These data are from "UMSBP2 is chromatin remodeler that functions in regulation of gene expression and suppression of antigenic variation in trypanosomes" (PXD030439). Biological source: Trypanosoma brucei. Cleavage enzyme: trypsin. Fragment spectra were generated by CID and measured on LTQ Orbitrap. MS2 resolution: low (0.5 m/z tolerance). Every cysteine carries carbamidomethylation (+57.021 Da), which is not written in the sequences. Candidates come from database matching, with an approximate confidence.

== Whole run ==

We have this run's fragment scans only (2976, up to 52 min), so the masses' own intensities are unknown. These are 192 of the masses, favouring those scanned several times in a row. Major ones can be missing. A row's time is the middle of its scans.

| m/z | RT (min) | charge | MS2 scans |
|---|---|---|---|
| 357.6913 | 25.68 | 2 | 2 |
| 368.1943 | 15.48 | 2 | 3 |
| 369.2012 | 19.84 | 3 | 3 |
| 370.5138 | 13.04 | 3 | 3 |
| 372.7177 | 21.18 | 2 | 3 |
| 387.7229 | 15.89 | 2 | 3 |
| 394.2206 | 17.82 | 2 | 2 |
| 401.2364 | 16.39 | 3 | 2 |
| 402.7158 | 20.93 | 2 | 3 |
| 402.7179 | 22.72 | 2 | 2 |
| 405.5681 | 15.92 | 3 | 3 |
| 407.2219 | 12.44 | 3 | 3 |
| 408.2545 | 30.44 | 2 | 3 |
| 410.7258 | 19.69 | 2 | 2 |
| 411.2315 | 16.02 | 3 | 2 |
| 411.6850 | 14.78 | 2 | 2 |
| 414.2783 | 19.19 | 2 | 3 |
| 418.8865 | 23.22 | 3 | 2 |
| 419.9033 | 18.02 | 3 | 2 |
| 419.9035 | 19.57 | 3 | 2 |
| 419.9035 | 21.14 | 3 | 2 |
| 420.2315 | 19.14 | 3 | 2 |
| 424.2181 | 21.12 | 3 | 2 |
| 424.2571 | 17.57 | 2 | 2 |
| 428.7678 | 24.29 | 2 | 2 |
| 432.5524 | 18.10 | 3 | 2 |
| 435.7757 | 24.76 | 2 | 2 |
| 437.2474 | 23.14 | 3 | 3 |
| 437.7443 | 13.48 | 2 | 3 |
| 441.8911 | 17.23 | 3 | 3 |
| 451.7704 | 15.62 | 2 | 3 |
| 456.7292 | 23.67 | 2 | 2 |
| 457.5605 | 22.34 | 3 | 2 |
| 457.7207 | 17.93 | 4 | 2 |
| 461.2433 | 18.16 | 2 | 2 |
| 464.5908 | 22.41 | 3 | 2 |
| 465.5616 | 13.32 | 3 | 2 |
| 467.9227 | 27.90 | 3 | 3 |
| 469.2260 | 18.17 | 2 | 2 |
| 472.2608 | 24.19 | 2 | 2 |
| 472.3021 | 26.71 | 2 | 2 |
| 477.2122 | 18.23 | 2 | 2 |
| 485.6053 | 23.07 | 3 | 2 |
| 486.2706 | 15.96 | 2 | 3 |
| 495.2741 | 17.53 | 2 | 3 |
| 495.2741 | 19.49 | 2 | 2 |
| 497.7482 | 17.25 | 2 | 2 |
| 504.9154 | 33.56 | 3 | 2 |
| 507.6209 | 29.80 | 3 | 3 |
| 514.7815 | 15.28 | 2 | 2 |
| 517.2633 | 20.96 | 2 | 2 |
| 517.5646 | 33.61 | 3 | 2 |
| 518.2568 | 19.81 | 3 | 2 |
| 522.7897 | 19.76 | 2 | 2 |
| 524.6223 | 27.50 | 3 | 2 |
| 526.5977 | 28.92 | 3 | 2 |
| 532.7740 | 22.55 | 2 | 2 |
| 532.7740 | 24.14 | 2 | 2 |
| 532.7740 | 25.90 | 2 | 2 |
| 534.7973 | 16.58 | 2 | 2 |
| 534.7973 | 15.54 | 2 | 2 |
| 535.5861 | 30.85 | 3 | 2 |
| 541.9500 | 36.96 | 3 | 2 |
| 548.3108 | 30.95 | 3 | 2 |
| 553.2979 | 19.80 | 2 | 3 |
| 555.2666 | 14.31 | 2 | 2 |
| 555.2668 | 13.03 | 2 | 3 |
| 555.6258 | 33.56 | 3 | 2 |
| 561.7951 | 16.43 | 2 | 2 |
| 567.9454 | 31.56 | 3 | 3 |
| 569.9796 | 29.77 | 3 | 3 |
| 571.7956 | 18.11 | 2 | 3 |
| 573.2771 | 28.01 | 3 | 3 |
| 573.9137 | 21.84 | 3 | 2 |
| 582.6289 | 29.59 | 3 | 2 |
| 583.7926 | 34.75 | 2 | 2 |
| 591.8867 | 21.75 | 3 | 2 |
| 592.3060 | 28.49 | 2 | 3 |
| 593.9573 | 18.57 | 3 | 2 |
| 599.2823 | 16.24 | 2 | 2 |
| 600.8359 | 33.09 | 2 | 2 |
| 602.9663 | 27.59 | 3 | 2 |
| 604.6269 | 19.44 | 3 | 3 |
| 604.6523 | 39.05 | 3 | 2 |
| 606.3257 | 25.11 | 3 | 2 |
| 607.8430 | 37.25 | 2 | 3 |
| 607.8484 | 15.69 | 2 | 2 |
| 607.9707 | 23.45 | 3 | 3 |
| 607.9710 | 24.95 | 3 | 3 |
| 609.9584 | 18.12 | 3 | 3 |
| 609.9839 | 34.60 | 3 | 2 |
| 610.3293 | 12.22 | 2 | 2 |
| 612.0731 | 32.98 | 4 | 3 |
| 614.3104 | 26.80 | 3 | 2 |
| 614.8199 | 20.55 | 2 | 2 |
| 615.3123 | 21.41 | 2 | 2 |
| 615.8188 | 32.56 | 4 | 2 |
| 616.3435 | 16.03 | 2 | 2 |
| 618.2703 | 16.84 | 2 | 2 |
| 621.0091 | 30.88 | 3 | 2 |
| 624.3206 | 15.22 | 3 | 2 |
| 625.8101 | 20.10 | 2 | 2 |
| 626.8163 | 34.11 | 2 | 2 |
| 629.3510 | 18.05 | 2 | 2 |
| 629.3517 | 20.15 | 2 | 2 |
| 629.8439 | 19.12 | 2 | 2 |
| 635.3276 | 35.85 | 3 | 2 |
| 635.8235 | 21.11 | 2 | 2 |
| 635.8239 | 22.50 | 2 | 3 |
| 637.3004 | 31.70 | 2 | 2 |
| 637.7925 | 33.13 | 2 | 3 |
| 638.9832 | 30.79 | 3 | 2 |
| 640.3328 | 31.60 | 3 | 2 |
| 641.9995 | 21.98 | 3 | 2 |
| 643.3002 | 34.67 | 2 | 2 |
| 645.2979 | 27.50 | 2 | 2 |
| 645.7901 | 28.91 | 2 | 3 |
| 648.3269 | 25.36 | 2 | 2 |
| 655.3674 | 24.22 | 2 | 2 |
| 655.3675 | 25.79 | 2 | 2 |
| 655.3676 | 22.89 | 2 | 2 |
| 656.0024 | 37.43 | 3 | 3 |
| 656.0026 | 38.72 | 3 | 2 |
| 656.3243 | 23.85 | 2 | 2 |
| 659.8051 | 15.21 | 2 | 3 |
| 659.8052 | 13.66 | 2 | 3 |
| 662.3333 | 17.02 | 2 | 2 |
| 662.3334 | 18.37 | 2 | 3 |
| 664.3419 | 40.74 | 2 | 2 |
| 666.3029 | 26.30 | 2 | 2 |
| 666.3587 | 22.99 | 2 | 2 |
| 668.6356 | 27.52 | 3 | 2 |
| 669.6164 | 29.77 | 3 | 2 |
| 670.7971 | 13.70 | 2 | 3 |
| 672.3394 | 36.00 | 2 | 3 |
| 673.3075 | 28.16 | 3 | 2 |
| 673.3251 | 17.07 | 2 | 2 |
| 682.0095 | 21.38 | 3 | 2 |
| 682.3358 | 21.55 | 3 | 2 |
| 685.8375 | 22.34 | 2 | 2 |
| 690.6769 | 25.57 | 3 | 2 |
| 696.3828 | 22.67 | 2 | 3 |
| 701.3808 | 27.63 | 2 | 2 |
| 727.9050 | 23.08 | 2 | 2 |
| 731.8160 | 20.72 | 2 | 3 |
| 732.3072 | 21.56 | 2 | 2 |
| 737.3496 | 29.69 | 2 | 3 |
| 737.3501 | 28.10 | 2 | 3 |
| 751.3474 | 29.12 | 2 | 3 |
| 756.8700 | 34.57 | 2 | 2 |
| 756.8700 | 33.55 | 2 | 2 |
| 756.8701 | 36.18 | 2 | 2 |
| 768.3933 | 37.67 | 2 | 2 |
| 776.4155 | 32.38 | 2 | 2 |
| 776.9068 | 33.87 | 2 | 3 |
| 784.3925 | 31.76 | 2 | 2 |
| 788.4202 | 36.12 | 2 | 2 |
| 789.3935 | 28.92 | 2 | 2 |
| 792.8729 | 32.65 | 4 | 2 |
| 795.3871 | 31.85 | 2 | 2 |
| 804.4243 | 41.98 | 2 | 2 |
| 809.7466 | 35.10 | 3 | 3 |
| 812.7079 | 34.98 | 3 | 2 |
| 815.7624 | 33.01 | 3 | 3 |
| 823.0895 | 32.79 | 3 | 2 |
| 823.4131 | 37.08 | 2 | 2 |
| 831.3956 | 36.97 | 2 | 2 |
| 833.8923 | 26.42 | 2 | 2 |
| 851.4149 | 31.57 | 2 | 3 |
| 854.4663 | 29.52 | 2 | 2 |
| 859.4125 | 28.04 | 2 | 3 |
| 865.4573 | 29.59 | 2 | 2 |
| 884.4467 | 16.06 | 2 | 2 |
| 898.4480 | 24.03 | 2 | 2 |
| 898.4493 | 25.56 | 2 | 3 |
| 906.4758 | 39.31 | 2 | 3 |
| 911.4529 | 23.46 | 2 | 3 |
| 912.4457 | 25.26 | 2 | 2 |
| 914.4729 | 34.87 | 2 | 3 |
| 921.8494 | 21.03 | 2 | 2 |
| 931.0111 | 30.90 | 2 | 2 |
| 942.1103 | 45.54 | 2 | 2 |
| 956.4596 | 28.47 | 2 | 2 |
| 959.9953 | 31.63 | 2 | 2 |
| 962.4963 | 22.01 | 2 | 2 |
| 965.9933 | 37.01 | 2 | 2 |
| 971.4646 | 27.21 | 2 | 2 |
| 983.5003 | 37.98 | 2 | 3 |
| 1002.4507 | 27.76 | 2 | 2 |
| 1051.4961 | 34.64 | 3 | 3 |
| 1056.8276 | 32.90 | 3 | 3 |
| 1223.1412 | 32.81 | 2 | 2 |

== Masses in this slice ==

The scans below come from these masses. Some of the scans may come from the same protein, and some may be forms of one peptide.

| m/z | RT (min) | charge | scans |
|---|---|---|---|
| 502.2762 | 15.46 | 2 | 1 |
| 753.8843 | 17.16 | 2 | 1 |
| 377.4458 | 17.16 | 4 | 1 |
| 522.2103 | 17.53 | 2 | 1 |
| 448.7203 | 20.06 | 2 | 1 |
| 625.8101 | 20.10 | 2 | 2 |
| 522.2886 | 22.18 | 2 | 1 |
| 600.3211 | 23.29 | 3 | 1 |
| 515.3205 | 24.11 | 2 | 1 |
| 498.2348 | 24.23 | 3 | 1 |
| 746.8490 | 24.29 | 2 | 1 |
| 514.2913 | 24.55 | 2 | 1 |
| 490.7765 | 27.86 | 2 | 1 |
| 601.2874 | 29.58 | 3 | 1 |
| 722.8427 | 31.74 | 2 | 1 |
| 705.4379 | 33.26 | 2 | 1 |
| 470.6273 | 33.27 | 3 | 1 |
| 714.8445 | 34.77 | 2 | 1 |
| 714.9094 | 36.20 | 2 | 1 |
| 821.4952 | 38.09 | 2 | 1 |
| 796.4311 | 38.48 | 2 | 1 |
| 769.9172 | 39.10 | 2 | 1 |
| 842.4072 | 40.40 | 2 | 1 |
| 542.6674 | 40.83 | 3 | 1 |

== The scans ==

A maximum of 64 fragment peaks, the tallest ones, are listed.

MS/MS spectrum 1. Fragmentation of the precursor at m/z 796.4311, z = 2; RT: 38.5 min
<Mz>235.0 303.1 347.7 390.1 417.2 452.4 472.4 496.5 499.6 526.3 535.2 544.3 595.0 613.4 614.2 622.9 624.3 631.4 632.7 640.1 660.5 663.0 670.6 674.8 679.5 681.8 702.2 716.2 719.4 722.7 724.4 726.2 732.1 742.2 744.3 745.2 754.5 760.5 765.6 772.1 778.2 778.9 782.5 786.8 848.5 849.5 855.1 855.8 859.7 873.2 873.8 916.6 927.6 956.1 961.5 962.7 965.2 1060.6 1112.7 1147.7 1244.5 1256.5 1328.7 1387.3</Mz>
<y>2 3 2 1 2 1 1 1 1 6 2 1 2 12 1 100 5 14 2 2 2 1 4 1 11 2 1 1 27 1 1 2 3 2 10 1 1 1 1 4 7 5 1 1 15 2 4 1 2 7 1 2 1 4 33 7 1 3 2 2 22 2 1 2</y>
Putative peptide: SFIPSVIEPSFGVGR
Est. probability: 0.99
Interpreted peaks: [(719.4, "y7+"), (848.5, "y8+ +E"), (961.5, "y9+ +I"), (1060.6, "y10+ +V"), (1244.5, "y12+ +PS"), (622.9, "y12++"), (679.5, "y13++ +I"), (631.4, "b6+"), (744.3, "b7+ +I"), (670.6, "y13-H2O++"), (613.4, "b6-H2O+"), (614.2, "b6-H2O+ isotope"), (745.2, "b7+ isotope"), (849.5, "y8+ isotope"), (962.7, "y9+ isotope")]

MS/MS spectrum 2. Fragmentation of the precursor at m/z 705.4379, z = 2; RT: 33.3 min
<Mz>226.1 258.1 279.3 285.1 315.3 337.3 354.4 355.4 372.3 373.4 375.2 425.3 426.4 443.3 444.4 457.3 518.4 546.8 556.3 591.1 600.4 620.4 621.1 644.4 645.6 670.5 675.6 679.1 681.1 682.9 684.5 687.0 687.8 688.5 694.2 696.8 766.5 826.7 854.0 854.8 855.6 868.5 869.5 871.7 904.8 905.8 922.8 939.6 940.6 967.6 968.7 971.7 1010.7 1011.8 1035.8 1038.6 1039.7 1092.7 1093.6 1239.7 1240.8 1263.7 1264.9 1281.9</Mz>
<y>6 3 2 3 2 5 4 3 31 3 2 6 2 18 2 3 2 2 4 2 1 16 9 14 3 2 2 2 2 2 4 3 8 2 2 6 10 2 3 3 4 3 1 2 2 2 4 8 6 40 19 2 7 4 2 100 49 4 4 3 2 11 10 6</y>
Putative peptide: AVFGLRPLIAPQK
Est. probability: 0.99
Interpreted peaks: [(372.3, "y3+ +PQK"), (443.3, "y4+ +A"), (556.3, "y5+ +I"), (766.5, "y7+ +PL"), (922.8, "y8+ +R"), (1092.7, "y10+ +GL"), (546.8, "y10++"), (1239.7, "y11+ +F"), (620.4, "y11++"), (644.4, "b6+"), (967.6, "b9+ +PLI"), (1038.6, "b10+ +A"), (1263.7, "b12+ +PQ"), (258.1, "y2-NH3+"), (425.3, "y4-H2O+"), (939.6, "a9+"), (1010.7, "a10+"), (373.4, "y3+ isotope"), (426.4, "y4-H2O+ isotope"), (444.4, "y4+ isotope"), (645.6, "b6+ isotope"), (968.7, "b9+ isotope"), (1039.7, "b10+ isotope"), (1240.8, "y11+ isotope"), (1264.9, "b12+ isotope")]

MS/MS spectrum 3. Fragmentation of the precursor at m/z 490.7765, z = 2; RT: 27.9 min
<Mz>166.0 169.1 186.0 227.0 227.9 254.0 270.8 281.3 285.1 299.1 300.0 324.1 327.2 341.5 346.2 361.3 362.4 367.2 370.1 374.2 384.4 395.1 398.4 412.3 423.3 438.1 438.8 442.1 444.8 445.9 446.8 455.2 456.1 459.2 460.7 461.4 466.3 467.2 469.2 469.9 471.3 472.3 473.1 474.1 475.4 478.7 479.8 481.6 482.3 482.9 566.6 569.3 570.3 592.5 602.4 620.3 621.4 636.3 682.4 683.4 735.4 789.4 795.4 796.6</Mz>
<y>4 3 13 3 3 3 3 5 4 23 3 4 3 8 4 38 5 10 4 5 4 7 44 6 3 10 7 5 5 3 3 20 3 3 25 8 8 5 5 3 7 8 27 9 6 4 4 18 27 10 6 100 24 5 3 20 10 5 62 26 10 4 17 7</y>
Putative peptide: ANLLAHWR
Est. probability: 0.95
Interpreted peaks: [(361.3, "y2+ +WR"), (569.3, "y4+ +AH"), (682.4, "y5+ +L"), (795.4, "y6+ +L"), (398.4, "y6++"), (186.0, "b2+ +AN"), (299.1, "b3+ +L"), (412.3, "b4+ +L"), (620.3, "b6+ +AH"), (169.1, "b2-NH3+"), (281.3, "b3-H2O+"), (466.3, "b5-NH3+"), (602.4, "b6-H2O+"), (789.4, "b7-NH3+"), (455.2, "y7++ or a5+"), (481.6, "precursor-H2O++"), (362.4, "y2+ isotope"), (570.3, "y4+ isotope"), (621.4, "b6+ isotope"), (683.4, "y5+ isotope"), (796.6, "y6+ isotope")]

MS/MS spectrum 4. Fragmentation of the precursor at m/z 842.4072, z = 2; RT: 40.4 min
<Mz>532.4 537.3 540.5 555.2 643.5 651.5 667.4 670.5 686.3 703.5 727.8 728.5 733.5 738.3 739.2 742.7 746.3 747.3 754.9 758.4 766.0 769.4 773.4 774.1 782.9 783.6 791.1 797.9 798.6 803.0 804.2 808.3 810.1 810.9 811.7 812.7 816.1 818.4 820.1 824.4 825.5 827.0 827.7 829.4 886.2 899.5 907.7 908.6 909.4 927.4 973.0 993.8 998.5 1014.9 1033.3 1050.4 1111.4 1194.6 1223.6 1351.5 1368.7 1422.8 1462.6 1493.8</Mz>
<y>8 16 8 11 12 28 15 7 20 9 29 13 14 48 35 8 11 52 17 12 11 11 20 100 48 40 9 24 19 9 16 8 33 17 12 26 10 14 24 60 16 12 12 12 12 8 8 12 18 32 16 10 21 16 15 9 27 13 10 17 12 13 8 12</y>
Putative peptide: no confident match

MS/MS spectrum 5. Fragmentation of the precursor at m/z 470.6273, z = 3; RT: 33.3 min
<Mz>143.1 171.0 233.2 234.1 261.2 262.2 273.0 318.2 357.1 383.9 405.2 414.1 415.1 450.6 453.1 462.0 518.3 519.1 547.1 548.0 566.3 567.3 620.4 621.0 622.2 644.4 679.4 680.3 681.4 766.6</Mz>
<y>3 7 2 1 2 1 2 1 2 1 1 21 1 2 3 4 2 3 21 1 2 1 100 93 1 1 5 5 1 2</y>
Putative peptide: AVFGLRPLIAPQK
Est. probability: 0.90
Interpreted peaks: [(462.0, "y8++"), (518.3, "y9++ +L"), (547.1, "y10++ +G"), (620.4, "y11++ +F"), (414.1, "y11+++"), (171.0, "b2+ +AV"), (143.1, "a2+")]

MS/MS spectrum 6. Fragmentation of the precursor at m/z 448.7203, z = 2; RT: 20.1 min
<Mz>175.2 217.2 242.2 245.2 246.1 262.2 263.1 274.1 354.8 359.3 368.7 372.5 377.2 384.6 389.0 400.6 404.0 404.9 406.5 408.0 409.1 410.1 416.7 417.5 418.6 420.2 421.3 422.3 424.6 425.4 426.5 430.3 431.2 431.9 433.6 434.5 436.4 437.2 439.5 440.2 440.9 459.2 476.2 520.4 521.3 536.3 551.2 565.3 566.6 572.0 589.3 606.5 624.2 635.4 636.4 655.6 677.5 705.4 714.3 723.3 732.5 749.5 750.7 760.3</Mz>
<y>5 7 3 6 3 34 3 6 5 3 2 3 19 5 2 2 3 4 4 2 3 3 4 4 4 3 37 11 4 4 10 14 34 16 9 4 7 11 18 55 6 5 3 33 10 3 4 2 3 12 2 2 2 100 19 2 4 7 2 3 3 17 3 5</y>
Putative peptide: FNDVM(ox)VR
Est. probability: 0.99
Interpreted peaks: [(175.2, "y1+ +R"), (421.3, "y3+ +M(ox)V"), (520.4, "y4+ +V"), (635.4, "y5+ +D"), (749.5, "y6+ +N"), (262.2, "b2+ +FN"), (377.2, "b3+ +D"), (476.2, "b4+ +V"), (245.2, "b2-NH3+"), (359.3, "b3-H2O+"), (705.4, "b6-NH3+"), (440.2, "precursor-H2O++"), (422.3, "y3+ isotope"), (521.3, "y4+ isotope"), (636.4, "y5+ isotope"), (750.7, "y6+ isotope")]

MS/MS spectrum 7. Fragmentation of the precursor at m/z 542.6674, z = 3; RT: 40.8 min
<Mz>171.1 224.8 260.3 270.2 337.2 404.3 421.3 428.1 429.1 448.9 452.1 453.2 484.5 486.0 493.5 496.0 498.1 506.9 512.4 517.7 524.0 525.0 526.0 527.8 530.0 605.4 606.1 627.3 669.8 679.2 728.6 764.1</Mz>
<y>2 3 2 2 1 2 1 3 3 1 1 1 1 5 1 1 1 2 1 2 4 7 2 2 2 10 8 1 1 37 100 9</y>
Putative peptide: VAVFPLLMKPELIR
Est. probability: 0.99
Interpreted peaks: [(605.4, "y10++"), (679.2, "y11++ +F"), (728.6, "y12++ +V"), (486.0, "y12+++"), (764.1, "y13++ +A")]

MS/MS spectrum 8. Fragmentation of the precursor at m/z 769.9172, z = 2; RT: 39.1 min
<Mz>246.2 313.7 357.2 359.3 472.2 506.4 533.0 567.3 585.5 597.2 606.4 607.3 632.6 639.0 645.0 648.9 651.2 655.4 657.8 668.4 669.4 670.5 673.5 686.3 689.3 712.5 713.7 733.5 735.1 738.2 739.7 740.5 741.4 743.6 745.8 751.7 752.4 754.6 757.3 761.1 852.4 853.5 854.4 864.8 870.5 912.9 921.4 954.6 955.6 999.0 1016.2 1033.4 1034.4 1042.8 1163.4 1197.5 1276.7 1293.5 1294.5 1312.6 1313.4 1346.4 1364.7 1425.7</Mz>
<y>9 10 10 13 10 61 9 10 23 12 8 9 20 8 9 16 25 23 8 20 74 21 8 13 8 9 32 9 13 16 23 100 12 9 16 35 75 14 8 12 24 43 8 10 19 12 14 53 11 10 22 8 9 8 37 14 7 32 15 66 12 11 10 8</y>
Putative peptide: IIDNETLAYFIAR
Est. probability: 0.99
Interpreted peaks: [(246.2, "y2+ +AR"), (359.3, "y3+ +I"), (506.4, "y4+ +F"), (669.4, "y5+ +Y"), (740.5, "y6+ +A"), (853.5, "y7+ +L"), (954.6, "y8+ +T"), (1312.6, "y11+ +DNE"), (1425.7, "y12+ +I"), (713.7, "y12++"), (585.5, "b5+"), (686.3, "b6+ +T"), (870.5, "b8+ +LA"), (1364.7, "b12+"), (567.3, "b5-H2O+"), (668.4, "b6-H2O+"), (1276.7, "b11-NH3+"), (761.1, "precursor-H2O++"), (670.5, "y5+ isotope"), (741.4, "y6+ isotope"), (854.4, "y7+ isotope"), (955.6, "y8+ isotope")]

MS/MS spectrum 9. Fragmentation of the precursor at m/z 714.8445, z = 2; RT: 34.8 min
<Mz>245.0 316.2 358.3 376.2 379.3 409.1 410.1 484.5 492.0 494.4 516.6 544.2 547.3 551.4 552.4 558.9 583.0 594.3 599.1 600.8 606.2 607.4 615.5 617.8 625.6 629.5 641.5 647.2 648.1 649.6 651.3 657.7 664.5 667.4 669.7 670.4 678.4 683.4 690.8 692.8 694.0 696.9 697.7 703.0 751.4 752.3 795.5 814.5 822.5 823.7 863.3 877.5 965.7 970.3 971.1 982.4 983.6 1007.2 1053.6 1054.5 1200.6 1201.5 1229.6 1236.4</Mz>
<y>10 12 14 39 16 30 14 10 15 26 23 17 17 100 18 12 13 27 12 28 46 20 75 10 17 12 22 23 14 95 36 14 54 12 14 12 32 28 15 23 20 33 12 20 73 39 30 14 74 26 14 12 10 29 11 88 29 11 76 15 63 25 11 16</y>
Putative peptide: MPFACASIGTAFR
Est. probability: 0.99
Interpreted peaks: [(494.4, "y4+"), (551.4, "y5+ +G"), (664.5, "y6+ +I"), (751.4, "y7+ +S"), (822.5, "y8+ +A"), (982.4, "y9+ +C"), (492.0, "y9++"), (1053.6, "y10+ +A"), (1200.6, "y11+ +F"), (600.8, "y11++"), (649.6, "y12++ +P"), (376.2, "b3+ +MPF"), (678.4, "b6+ +ACA"), (358.3, "b3-H2O+"), (552.4, "y5+ isotope"), (752.3, "y7+ isotope"), (823.7, "y8+ isotope"), (983.6, "y9+ isotope"), (1054.5, "y10+ isotope"), (1201.5, "y11+ isotope")]

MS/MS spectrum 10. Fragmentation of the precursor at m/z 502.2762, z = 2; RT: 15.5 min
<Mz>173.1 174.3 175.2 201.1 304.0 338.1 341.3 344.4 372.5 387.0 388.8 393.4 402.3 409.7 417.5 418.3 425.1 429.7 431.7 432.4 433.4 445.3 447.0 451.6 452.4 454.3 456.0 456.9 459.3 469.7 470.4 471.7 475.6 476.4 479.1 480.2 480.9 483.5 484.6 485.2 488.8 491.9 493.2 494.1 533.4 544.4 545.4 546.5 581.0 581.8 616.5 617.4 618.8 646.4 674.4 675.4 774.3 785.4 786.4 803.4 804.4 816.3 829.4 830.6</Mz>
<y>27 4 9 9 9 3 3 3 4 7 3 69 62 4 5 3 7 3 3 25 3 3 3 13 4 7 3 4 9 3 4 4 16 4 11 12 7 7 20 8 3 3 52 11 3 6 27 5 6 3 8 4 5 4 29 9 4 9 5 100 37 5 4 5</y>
Putative peptide: TVEEIKER
Est. probability: 0.98
Interpreted peaks: [(175.2, "y1+ +R"), (304.0, "y2+ +E"), (432.4, "y3+ +K"), (545.4, "y4+ +I"), (674.4, "y5+ +E"), (803.4, "y6+ +E"), (402.3, "y6++"), (201.1, "b2+ +TV"), (459.3, "b4+ +EE"), (829.4, "b7+ +IKE"), (785.4, "y6-H2O+"), (393.4, "y6-H2O++"), (173.1, "a2+"), (493.2, "precursor-H2O++"), (433.4, "y3+ isotope"), (546.5, "y4+ isotope"), (675.4, "y5+ isotope"), (804.4, "y6+ isotope")]

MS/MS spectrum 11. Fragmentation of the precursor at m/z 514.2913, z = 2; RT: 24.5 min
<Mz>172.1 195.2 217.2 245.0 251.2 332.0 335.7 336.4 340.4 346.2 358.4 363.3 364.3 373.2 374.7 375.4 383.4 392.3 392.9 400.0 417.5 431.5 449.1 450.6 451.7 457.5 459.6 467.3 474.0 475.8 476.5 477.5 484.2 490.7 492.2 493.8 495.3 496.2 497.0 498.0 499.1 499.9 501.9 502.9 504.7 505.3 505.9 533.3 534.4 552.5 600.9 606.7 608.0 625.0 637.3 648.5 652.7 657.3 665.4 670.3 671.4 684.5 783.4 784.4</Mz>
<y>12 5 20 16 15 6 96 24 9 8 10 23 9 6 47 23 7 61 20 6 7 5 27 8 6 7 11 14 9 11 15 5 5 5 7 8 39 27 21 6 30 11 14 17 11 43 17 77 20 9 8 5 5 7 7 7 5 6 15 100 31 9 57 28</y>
Putative peptide: MLLHGISTR
Est. probability: 0.99
Interpreted peaks: [(363.3, "y3+ +STR"), (533.3, "y5+ +GI"), (670.3, "y6+ +H"), (335.7, "y6++"), (783.4, "y7+ +L"), (392.3, "y7++"), (245.0, "b2+ +ML"), (358.4, "b3+ +L"), (495.3, "b4+ +H"), (665.4, "b6+ +GI"), (346.2, "y3-NH3+"), (217.2, "a2+"), (467.3, "a4+"), (505.3, "precursor-H2O++"), (534.4, "y5+ isotope"), (671.4, "y6+ isotope"), (784.4, "y7+ isotope")]

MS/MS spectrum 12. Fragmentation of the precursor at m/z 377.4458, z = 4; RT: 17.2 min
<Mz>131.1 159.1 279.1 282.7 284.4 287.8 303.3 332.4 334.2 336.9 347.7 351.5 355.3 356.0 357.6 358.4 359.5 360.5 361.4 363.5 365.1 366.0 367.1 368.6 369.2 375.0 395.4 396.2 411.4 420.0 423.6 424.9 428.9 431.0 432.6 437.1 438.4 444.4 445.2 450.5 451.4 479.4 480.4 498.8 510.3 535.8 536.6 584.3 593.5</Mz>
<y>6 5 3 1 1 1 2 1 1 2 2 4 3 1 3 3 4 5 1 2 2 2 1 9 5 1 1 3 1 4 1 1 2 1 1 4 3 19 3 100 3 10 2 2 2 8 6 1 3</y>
Putative peptide: SAYDLTQHSGATKK
Est. probability: 0.90
Interpreted peaks: [(479.4, "y9++"), (535.8, "y10++ +L"), (593.5, "y11++ +D"), (450.5, "y12+++ +Y"), (159.1, "b2+ +SA"), (437.1, "b4+ +YD"), (444.4, "y12-H2O+++"), (131.1, "a2+")]

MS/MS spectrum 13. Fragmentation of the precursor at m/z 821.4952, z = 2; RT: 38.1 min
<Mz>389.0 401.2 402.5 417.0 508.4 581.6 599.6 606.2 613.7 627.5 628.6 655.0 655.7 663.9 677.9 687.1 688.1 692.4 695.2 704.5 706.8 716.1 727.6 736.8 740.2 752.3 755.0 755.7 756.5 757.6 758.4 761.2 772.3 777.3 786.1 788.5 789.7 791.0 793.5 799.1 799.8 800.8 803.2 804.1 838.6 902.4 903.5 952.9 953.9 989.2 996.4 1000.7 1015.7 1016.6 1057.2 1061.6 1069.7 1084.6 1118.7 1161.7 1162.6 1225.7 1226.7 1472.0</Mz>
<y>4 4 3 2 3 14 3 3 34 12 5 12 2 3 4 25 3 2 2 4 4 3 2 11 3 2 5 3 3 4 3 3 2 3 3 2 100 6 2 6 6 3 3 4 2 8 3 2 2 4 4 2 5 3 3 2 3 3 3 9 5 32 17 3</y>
Relative to scan 7, this peptide measures about 16.00 Da heavier. Shifted by that mass, divided by the ion's charge: that scan's y10++ to 613.7, y11++ to 687.1, y12++ to 736.8.
Putative peptide: VAVFPLLM(ox)KPELIR
Est. probability: 0.99
Interpreted peaks: [(401.2, "y3+ +LIR"), (755.7, "y6+ +KPE"), (902.4, "y7+ +M(ox)"), (1225.7, "y10+ +PLL"), (613.7, "y10++"), (687.1, "y11++ +F"), (1472.0, "y12+ +V"), (736.8, "y12++"), (627.5, "y5+ or b6+"), (903.5, "y7+ isotope"), (1226.7, "y10+ isotope")]

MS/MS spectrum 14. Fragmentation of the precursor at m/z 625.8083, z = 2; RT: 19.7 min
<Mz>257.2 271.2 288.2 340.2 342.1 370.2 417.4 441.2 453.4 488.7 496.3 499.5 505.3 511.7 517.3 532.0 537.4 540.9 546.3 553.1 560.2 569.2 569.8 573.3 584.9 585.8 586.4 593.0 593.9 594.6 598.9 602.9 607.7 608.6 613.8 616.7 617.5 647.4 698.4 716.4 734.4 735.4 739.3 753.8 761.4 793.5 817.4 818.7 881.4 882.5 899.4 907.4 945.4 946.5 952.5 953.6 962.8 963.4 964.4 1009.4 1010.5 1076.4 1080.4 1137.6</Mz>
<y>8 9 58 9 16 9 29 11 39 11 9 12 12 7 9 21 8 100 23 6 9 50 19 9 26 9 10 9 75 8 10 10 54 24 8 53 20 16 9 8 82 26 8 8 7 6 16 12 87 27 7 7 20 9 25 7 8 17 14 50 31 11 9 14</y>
Putative peptide: IGAGAM(ox)STEEIR
Est. probability: 0.99
Interpreted peaks: [(288.2, "y2+ +IR"), (417.4, "y3+ +E"), (546.3, "y4+ +E"), (647.4, "y5+ +T"), (734.4, "y6+ +S"), (881.4, "y7+ +M(ox)"), (441.2, "y7++"), (952.5, "y8+ +A"), (1009.4, "y9+ +G"), (505.3, "y9++"), (1080.4, "y10+ +A"), (540.9, "y10++"), (1137.6, "y11+ +G"), (569.2, "y11++"), (370.2, "b5+"), (517.3, "b6+ +M(ox)"), (963.4, "b10+"), (1076.4, "b11+ +I"), (716.4, "y6-H2O+"), (945.4, "b10-H2O+"), (271.2, "a4+ or y2-NH3+"), (616.7, "precursor-H2O++"), (735.4, "y6+ isotope"), (882.5, "y7+ isotope"), (946.5, "b10-H2O+ isotope"), (953.6, "y8+ isotope"), (1010.5, "y9+ isotope")]

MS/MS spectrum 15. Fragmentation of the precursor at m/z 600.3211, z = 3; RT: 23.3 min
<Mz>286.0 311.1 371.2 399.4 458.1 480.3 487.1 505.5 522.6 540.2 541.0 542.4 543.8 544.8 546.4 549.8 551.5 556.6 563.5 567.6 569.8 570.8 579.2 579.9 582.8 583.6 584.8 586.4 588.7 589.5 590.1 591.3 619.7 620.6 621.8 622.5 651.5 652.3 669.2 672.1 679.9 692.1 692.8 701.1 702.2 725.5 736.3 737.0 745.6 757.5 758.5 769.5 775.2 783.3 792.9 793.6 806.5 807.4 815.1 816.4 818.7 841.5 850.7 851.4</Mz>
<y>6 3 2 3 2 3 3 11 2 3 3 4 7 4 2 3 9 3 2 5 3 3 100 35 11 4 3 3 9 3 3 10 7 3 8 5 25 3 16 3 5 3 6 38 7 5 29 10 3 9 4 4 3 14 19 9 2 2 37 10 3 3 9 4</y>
Putative peptide: VADIVAEM(ox)CRPLRPR
Est. probability: 0.90
Interpreted peaks: [(551.5, "y8++"), (651.5, "y10++ +AE"), (701.1, "y11++ +V"), (757.5, "y12++ +I"), (505.5, "y12+++"), (815.1, "y13++ +D"), (850.7, "y14++ +A"), (286.0, "b3+ +VAD"), (399.4, "b4+ +I")]

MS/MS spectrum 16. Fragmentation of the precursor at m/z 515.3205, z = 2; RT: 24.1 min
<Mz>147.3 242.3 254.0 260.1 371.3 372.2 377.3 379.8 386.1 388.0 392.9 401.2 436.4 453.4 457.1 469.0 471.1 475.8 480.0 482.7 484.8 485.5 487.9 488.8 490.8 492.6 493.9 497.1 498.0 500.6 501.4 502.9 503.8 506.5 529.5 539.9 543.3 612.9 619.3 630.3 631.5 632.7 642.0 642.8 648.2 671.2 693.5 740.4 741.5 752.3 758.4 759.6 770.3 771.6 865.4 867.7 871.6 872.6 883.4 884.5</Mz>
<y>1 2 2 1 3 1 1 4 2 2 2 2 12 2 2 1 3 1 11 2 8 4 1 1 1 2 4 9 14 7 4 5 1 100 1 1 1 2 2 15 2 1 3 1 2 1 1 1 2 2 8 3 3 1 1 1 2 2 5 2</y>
Putative peptide: ASIKELQLK
Est. probability: 0.99
Interpreted peaks: [(630.3, "y5+"), (758.4, "y6+ +K"), (379.8, "y6++"), (436.4, "y7++ +I"), (480.0, "y8++ +S"), (770.3, "b7+"), (883.4, "b8+ +L"), (506.5, "precursor-H2O++"), (631.5, "y5+ isotope"), (759.6, "y6+ isotope"), (884.5, "b8+ isotope")]

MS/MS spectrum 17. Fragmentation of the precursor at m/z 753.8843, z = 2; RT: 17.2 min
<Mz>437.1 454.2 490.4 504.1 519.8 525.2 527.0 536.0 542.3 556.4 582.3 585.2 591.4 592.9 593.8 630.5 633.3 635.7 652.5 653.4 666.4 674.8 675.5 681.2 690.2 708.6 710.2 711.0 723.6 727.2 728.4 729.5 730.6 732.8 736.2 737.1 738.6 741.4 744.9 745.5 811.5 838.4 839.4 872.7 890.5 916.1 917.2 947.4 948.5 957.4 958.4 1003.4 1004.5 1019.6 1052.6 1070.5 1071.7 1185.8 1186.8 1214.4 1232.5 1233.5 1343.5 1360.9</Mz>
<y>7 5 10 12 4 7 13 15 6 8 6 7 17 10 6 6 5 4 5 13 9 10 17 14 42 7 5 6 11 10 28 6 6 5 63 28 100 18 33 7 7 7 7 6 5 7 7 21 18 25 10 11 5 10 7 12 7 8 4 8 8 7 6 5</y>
Putative peptide: SAYDLTQHSGATKK
Est. probability: 0.99
Interpreted peaks: [(504.1, "y5+"), (591.4, "y6+ +S"), (728.4, "y7+ +H"), (957.4, "y9+ +TQ"), (1070.5, "y10+ +L"), (536.0, "y10++"), (1185.8, "y11+ +D"), (674.8, "y12++ +Y"), (437.1, "b4+"), (1003.4, "b9+"), (1232.5, "b12+ +GAT"), (838.4, "y8-H2O+"), (1052.6, "y10-H2O+"), (633.3, "b6-H2O+"), (1214.4, "b12-H2O+"), (1343.5, "b13-NH3+"), (744.9, "precursor-H2O++"), (729.5, "y7+ isotope"), (958.4, "y9+ isotope"), (1004.5, "b9+ isotope"), (1071.7, "y10+ isotope"), (1186.8, "y11+ isotope"), (1233.5, "b12+ isotope")]

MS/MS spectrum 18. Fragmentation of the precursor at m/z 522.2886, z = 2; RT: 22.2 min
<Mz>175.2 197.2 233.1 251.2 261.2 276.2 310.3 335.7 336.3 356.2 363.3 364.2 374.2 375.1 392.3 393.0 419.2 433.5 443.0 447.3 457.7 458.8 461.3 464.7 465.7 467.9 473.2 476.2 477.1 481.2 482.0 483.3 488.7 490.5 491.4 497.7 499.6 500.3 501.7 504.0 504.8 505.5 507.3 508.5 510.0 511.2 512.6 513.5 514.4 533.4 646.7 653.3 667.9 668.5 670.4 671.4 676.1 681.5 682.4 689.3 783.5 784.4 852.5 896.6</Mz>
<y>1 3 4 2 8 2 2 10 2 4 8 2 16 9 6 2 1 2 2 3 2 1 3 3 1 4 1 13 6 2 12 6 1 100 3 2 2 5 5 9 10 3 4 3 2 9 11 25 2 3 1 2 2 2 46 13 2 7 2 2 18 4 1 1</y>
Compared with scan 11, this peptide measures about 15.99 Da heavier. Recurring here: that scan's y3+, y5+, y6+, y6++, y7+ and y7++. Moved by the same mass: that scan's b2+ to 261.2, b3+ to 374.2, b4+ to 511.2, b6+ to 681.5.
Putative peptide: M(ox)LLHGISTR
Est. probability: 0.99
Interpreted peaks: [(363.3, "y3+ +STR"), (476.2, "y4+ +I"), (533.4, "y5+ +G"), (670.4, "y6+ +H"), (335.7, "y6++"), (783.5, "y7+ +L"), (392.3, "y7++"), (261.2, "b2+ +M(ox)L"), (374.2, "b3+ +L"), (511.2, "b4+ +H"), (681.5, "b6+ +GI"), (356.2, "b3-H2O+"), (233.1, "a2+"), (483.3, "a4+"), (513.5, "precursor-H2O++"), (364.2, "y3+ isotope"), (671.4, "y6+ isotope"), (682.4, "b6+ isotope"), (784.4, "y7+ isotope")]

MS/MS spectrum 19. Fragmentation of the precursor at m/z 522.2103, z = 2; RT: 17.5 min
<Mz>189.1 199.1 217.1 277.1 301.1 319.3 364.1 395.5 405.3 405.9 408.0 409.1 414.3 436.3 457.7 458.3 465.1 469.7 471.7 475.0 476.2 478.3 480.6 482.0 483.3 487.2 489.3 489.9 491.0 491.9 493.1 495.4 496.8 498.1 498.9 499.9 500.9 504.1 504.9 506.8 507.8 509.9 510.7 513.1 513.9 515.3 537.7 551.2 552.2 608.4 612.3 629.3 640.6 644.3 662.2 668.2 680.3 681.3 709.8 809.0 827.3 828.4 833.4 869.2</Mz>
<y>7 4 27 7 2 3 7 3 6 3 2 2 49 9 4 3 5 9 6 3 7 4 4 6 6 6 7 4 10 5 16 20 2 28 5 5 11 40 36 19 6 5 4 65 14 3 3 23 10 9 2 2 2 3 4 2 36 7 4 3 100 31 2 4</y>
Putative peptide: SEFEDTCR
Est. probability: 0.99
Interpreted peaks: [(436.3, "y3+ +TCR"), (551.2, "y4+ +D"), (680.3, "y5+ +E"), (827.3, "y6+ +F"), (414.3, "y6++"), (217.1, "b2+ +SE"), (364.1, "b3+ +F"), (493.1, "b4+ +E"), (608.4, "b5+ +D"), (869.2, "b7+ +TC"), (662.2, "y5-H2O+"), (469.7, "y7-H2O++"), (199.1, "b2-H2O+"), (189.1, "a2+"), (513.1, "precursor-H2O++"), (552.2, "y4+ isotope"), (828.4, "y6+ isotope")]

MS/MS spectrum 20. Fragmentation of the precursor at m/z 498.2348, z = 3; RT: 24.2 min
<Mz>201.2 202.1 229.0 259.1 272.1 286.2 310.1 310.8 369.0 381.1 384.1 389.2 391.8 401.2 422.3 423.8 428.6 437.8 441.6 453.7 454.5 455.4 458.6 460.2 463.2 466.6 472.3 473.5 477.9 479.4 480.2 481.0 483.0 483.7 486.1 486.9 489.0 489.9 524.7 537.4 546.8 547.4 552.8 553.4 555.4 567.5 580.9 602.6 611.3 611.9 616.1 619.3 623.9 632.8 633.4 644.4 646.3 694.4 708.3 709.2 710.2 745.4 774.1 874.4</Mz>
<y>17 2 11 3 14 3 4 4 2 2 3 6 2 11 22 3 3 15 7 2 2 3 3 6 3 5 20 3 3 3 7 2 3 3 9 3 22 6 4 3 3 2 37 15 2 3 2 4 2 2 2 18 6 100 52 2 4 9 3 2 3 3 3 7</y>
Putative peptide: DLCAREEFAEPR
Est. probability: 0.99
Interpreted peaks: [(272.1, "y2+ +PR"), (401.2, "y3+ +E"), (472.3, "y4+ +A"), (619.3, "y5+ +F"), (552.8, "y9++"), (632.8, "y10++ +C"), (422.3, "y10+++"), (229.0, "b2+ +DL"), (389.2, "b3+ +C"), (460.2, "b4+ +A"), (745.4, "b6+ +RE"), (874.4, "b7+ +E"), (437.8, "b7++"), (546.8, "b9++ +FA"), (611.3, "b10++ +E"), (201.2, "y3++ or a2+")]

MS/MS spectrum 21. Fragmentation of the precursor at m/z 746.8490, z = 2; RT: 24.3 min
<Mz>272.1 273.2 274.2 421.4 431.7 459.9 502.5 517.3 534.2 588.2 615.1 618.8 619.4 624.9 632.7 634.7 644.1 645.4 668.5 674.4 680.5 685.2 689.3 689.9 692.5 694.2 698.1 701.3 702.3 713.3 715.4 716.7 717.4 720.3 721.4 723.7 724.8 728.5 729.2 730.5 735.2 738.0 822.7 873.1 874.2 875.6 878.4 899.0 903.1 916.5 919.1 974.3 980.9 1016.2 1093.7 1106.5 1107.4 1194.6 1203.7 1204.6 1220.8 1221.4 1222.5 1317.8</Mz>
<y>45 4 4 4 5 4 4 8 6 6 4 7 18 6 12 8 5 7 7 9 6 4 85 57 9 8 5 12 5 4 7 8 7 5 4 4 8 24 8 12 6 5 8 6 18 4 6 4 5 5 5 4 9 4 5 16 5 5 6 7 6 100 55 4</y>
The same neutral mass as scan 20, at another charge and at about the same time. The peaks in common include that scan's b7+, y2+, y5+ and y10++.
Putative peptide: DLCAREEFAEPR
Est. probability: 0.90
Interpreted peaks: [(272.1, "y2+ +PR"), (619.4, "y5+ +FAE"), (517.3, "y8++ +REE"), (632.7, "y10++ +CA"), (689.3, "y11++ +L"), (874.2, "b7+"), (1221.4, "b10+ +FAE"), (588.2, "a5+"), (1222.5, "b10+ isotope")]

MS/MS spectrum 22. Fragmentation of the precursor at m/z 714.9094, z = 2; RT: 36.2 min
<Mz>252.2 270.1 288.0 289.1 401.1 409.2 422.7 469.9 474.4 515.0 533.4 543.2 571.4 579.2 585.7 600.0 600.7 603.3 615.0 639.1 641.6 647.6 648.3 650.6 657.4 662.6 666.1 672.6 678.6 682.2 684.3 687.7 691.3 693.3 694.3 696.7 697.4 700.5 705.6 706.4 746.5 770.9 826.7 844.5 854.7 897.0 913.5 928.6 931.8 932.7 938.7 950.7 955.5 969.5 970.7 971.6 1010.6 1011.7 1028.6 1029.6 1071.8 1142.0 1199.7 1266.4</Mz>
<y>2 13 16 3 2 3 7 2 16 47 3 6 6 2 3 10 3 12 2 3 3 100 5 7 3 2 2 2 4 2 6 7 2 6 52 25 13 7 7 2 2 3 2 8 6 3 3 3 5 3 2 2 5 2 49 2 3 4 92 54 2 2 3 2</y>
Putative peptide: (ac)-STGLPSKLESLVR
Est. probability: 0.99
Interpreted peaks: [(474.4, "y4+"), (603.3, "y5+ +E"), (844.5, "y7+ +KL"), (422.7, "y7++"), (1028.6, "y9+ +PS"), (515.0, "y9++"), (571.4, "y10++ +L"), (600.0, "y11++ +G"), (650.6, "y12++ +T"), (288.0, "b3+ +(ac)-STG"), (401.1, "b4+ +L"), (955.5, "b9+"), (913.5, "y8-H2O+"), (1010.6, "y9-H2O+"), (1011.7, "y9-NH3+"), (270.1, "b3-H2O+"), (1029.6, "y9+ isotope")]

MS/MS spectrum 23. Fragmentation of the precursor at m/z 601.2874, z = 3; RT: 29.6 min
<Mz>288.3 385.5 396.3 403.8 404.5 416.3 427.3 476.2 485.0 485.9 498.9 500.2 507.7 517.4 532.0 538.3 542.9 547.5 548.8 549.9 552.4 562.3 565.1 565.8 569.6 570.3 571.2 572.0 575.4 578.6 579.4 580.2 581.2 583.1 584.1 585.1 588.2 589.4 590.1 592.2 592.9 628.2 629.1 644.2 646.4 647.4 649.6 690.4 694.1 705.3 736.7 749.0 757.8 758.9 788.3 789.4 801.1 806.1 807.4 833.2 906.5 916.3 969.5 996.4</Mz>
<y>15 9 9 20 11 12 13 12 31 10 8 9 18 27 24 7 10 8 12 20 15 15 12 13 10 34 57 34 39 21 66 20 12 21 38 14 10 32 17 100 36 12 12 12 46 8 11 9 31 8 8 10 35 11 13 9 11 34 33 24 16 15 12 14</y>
Putative peptide: ADKFLEEYCETQLR
Est. probability: 0.99
Interpreted peaks: [(288.3, "y2+ +LR"), (416.3, "y3+ +Q"), (517.4, "y4+ +T"), (646.4, "y5+ +E"), (969.5, "y7+ +YC"), (549.9, "y8++ +E"), (575.4, "b5+"), (996.4, "b8+ +EEY"), (498.9, "b8++"), (694.1, "b11++ +CET"), (757.8, "b12++ +Q"), (647.4, "y5+ isotope")]

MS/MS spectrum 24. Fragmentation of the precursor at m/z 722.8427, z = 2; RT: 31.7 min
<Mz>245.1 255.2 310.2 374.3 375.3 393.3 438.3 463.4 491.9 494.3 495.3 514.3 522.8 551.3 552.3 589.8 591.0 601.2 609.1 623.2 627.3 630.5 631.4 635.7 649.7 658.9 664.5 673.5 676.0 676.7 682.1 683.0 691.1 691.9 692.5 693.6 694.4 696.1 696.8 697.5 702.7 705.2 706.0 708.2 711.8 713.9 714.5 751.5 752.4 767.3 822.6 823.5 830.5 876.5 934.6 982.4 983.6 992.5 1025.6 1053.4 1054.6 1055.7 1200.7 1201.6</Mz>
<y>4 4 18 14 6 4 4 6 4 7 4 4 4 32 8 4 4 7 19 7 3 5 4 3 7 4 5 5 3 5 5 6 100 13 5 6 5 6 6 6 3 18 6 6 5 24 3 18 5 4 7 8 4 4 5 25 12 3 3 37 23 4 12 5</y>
Compared with scan 9, the neutral mass is about 16.00 Da heavier. Shared peaks include that scan's y4+, y5+, y6+, y7+, y8+, y9+, y10+ and y11+. Moved by the same mass: that scan's b6+ to 694.4.
Putative peptide: M(ox)PFACASIGTAFR
Est. probability: 0.99
Interpreted peaks: [(393.3, "y3+ +AFR"), (494.3, "y4+ +T"), (551.3, "y5+ +G"), (664.5, "y6+ +I"), (751.5, "y7+ +S"), (822.6, "y8+ +A"), (982.4, "y9+ +C"), (1053.4, "y10+ +A"), (1200.7, "y11+ +F"), (245.1, "b2+ +M(ox)P"), (463.4, "b4+ +FA"), (623.2, "b5+ +C"), (694.4, "b6+ +A"), (374.3, "b3-H2O+"), (876.5, "b8-H2O+"), (713.9, "precursor-H2O++"), (552.3, "y5+ isotope"), (752.4, "y7+ isotope"), (1054.6, "y10+ isotope"), (1201.6, "y11+ isotope")]

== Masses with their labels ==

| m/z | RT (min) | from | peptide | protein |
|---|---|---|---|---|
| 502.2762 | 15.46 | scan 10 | TVEEIKER | glycine--tRNA ligase (Q383W5) |
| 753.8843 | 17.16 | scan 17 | SAYDLTQHSGATKK | glycine--tRNA ligase (Q383W5) |
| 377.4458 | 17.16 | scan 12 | SAYDLTQHSGATKK | glycine--tRNA ligase (Q383W5) |
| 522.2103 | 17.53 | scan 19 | SEFEDTCR | glycine--tRNA ligase (Q383W5) |
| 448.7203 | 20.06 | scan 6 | FNDVM(ox)VR | glycine--tRNA ligase (Q383W5) |
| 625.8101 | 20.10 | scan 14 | IGAGAM(ox)STEEIR | glycine--tRNA ligase (Q383W5) |
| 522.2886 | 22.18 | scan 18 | M(ox)LLHGISTR | glycine--tRNA ligase (Q383W5) |
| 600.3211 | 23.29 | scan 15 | VADIVAEM(ox)CRPLRPR | glycine--tRNA ligase (Q383W5) |
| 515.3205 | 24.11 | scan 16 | ASIKELQLK | glycine--tRNA ligase (Q383W5) |
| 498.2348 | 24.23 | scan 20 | DLCAREEFAEPR | glycine--tRNA ligase (Q383W5) |
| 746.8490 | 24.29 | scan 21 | DLCAREEFAEPR | glycine--tRNA ligase (Q383W5) |
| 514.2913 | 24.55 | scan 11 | MLLHGISTR | glycine--tRNA ligase (Q383W5) |
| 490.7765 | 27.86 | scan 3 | ANLLAHWR | glycine--tRNA ligase (Q383W5) |
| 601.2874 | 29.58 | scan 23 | ADKFLEEYCETQLR | glycine--tRNA ligase (Q383W5) |
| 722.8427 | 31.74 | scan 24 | M(ox)PFACASIGTAFR | glycine--tRNA ligase (Q383W5) |
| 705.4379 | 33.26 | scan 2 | AVFGLRPLIAPQK | glycine--tRNA ligase (Q383W5) |
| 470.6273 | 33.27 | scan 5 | AVFGLRPLIAPQK | glycine--tRNA ligase (Q383W5) |
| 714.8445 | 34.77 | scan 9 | MPFACASIGTAFR | glycine--tRNA ligase (Q383W5) |
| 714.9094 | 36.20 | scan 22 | (ac)-STGLPSKLESLVR | glycine--tRNA ligase (Q383W5) |
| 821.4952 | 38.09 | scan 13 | VAVFPLLM(ox)KPELIR | glycine--tRNA ligase (Q383W5) |
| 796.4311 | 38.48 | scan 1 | SFIPSVIEPSFGVGR | glycine--tRNA ligase (Q383W5) |
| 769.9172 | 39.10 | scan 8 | IIDNETLAYFIAR | glycine--tRNA ligase (Q383W5) |
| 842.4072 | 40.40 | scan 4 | unassigned | - |
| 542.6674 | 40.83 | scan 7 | VAVFPLLMKPELIR | glycine--tRNA ligase (Q383W5) |

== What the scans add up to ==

- Scans 1, 2, 3, 5, 6, 7, 8, 9, 10, 11, 12, 13, 14, 15, 16, 17, 18, 19, 20, 21, 22, 23 and 24: 17 peptides of glycine--tRNA ligase (Tb11.01.1400, Q383W5). These scans cover residues 2-22, 52-59, 91-97, 107-120, 137-157, 212-224, 293-305, 356-381, 461-475, 499-542 and 594-608 of its 624 residues.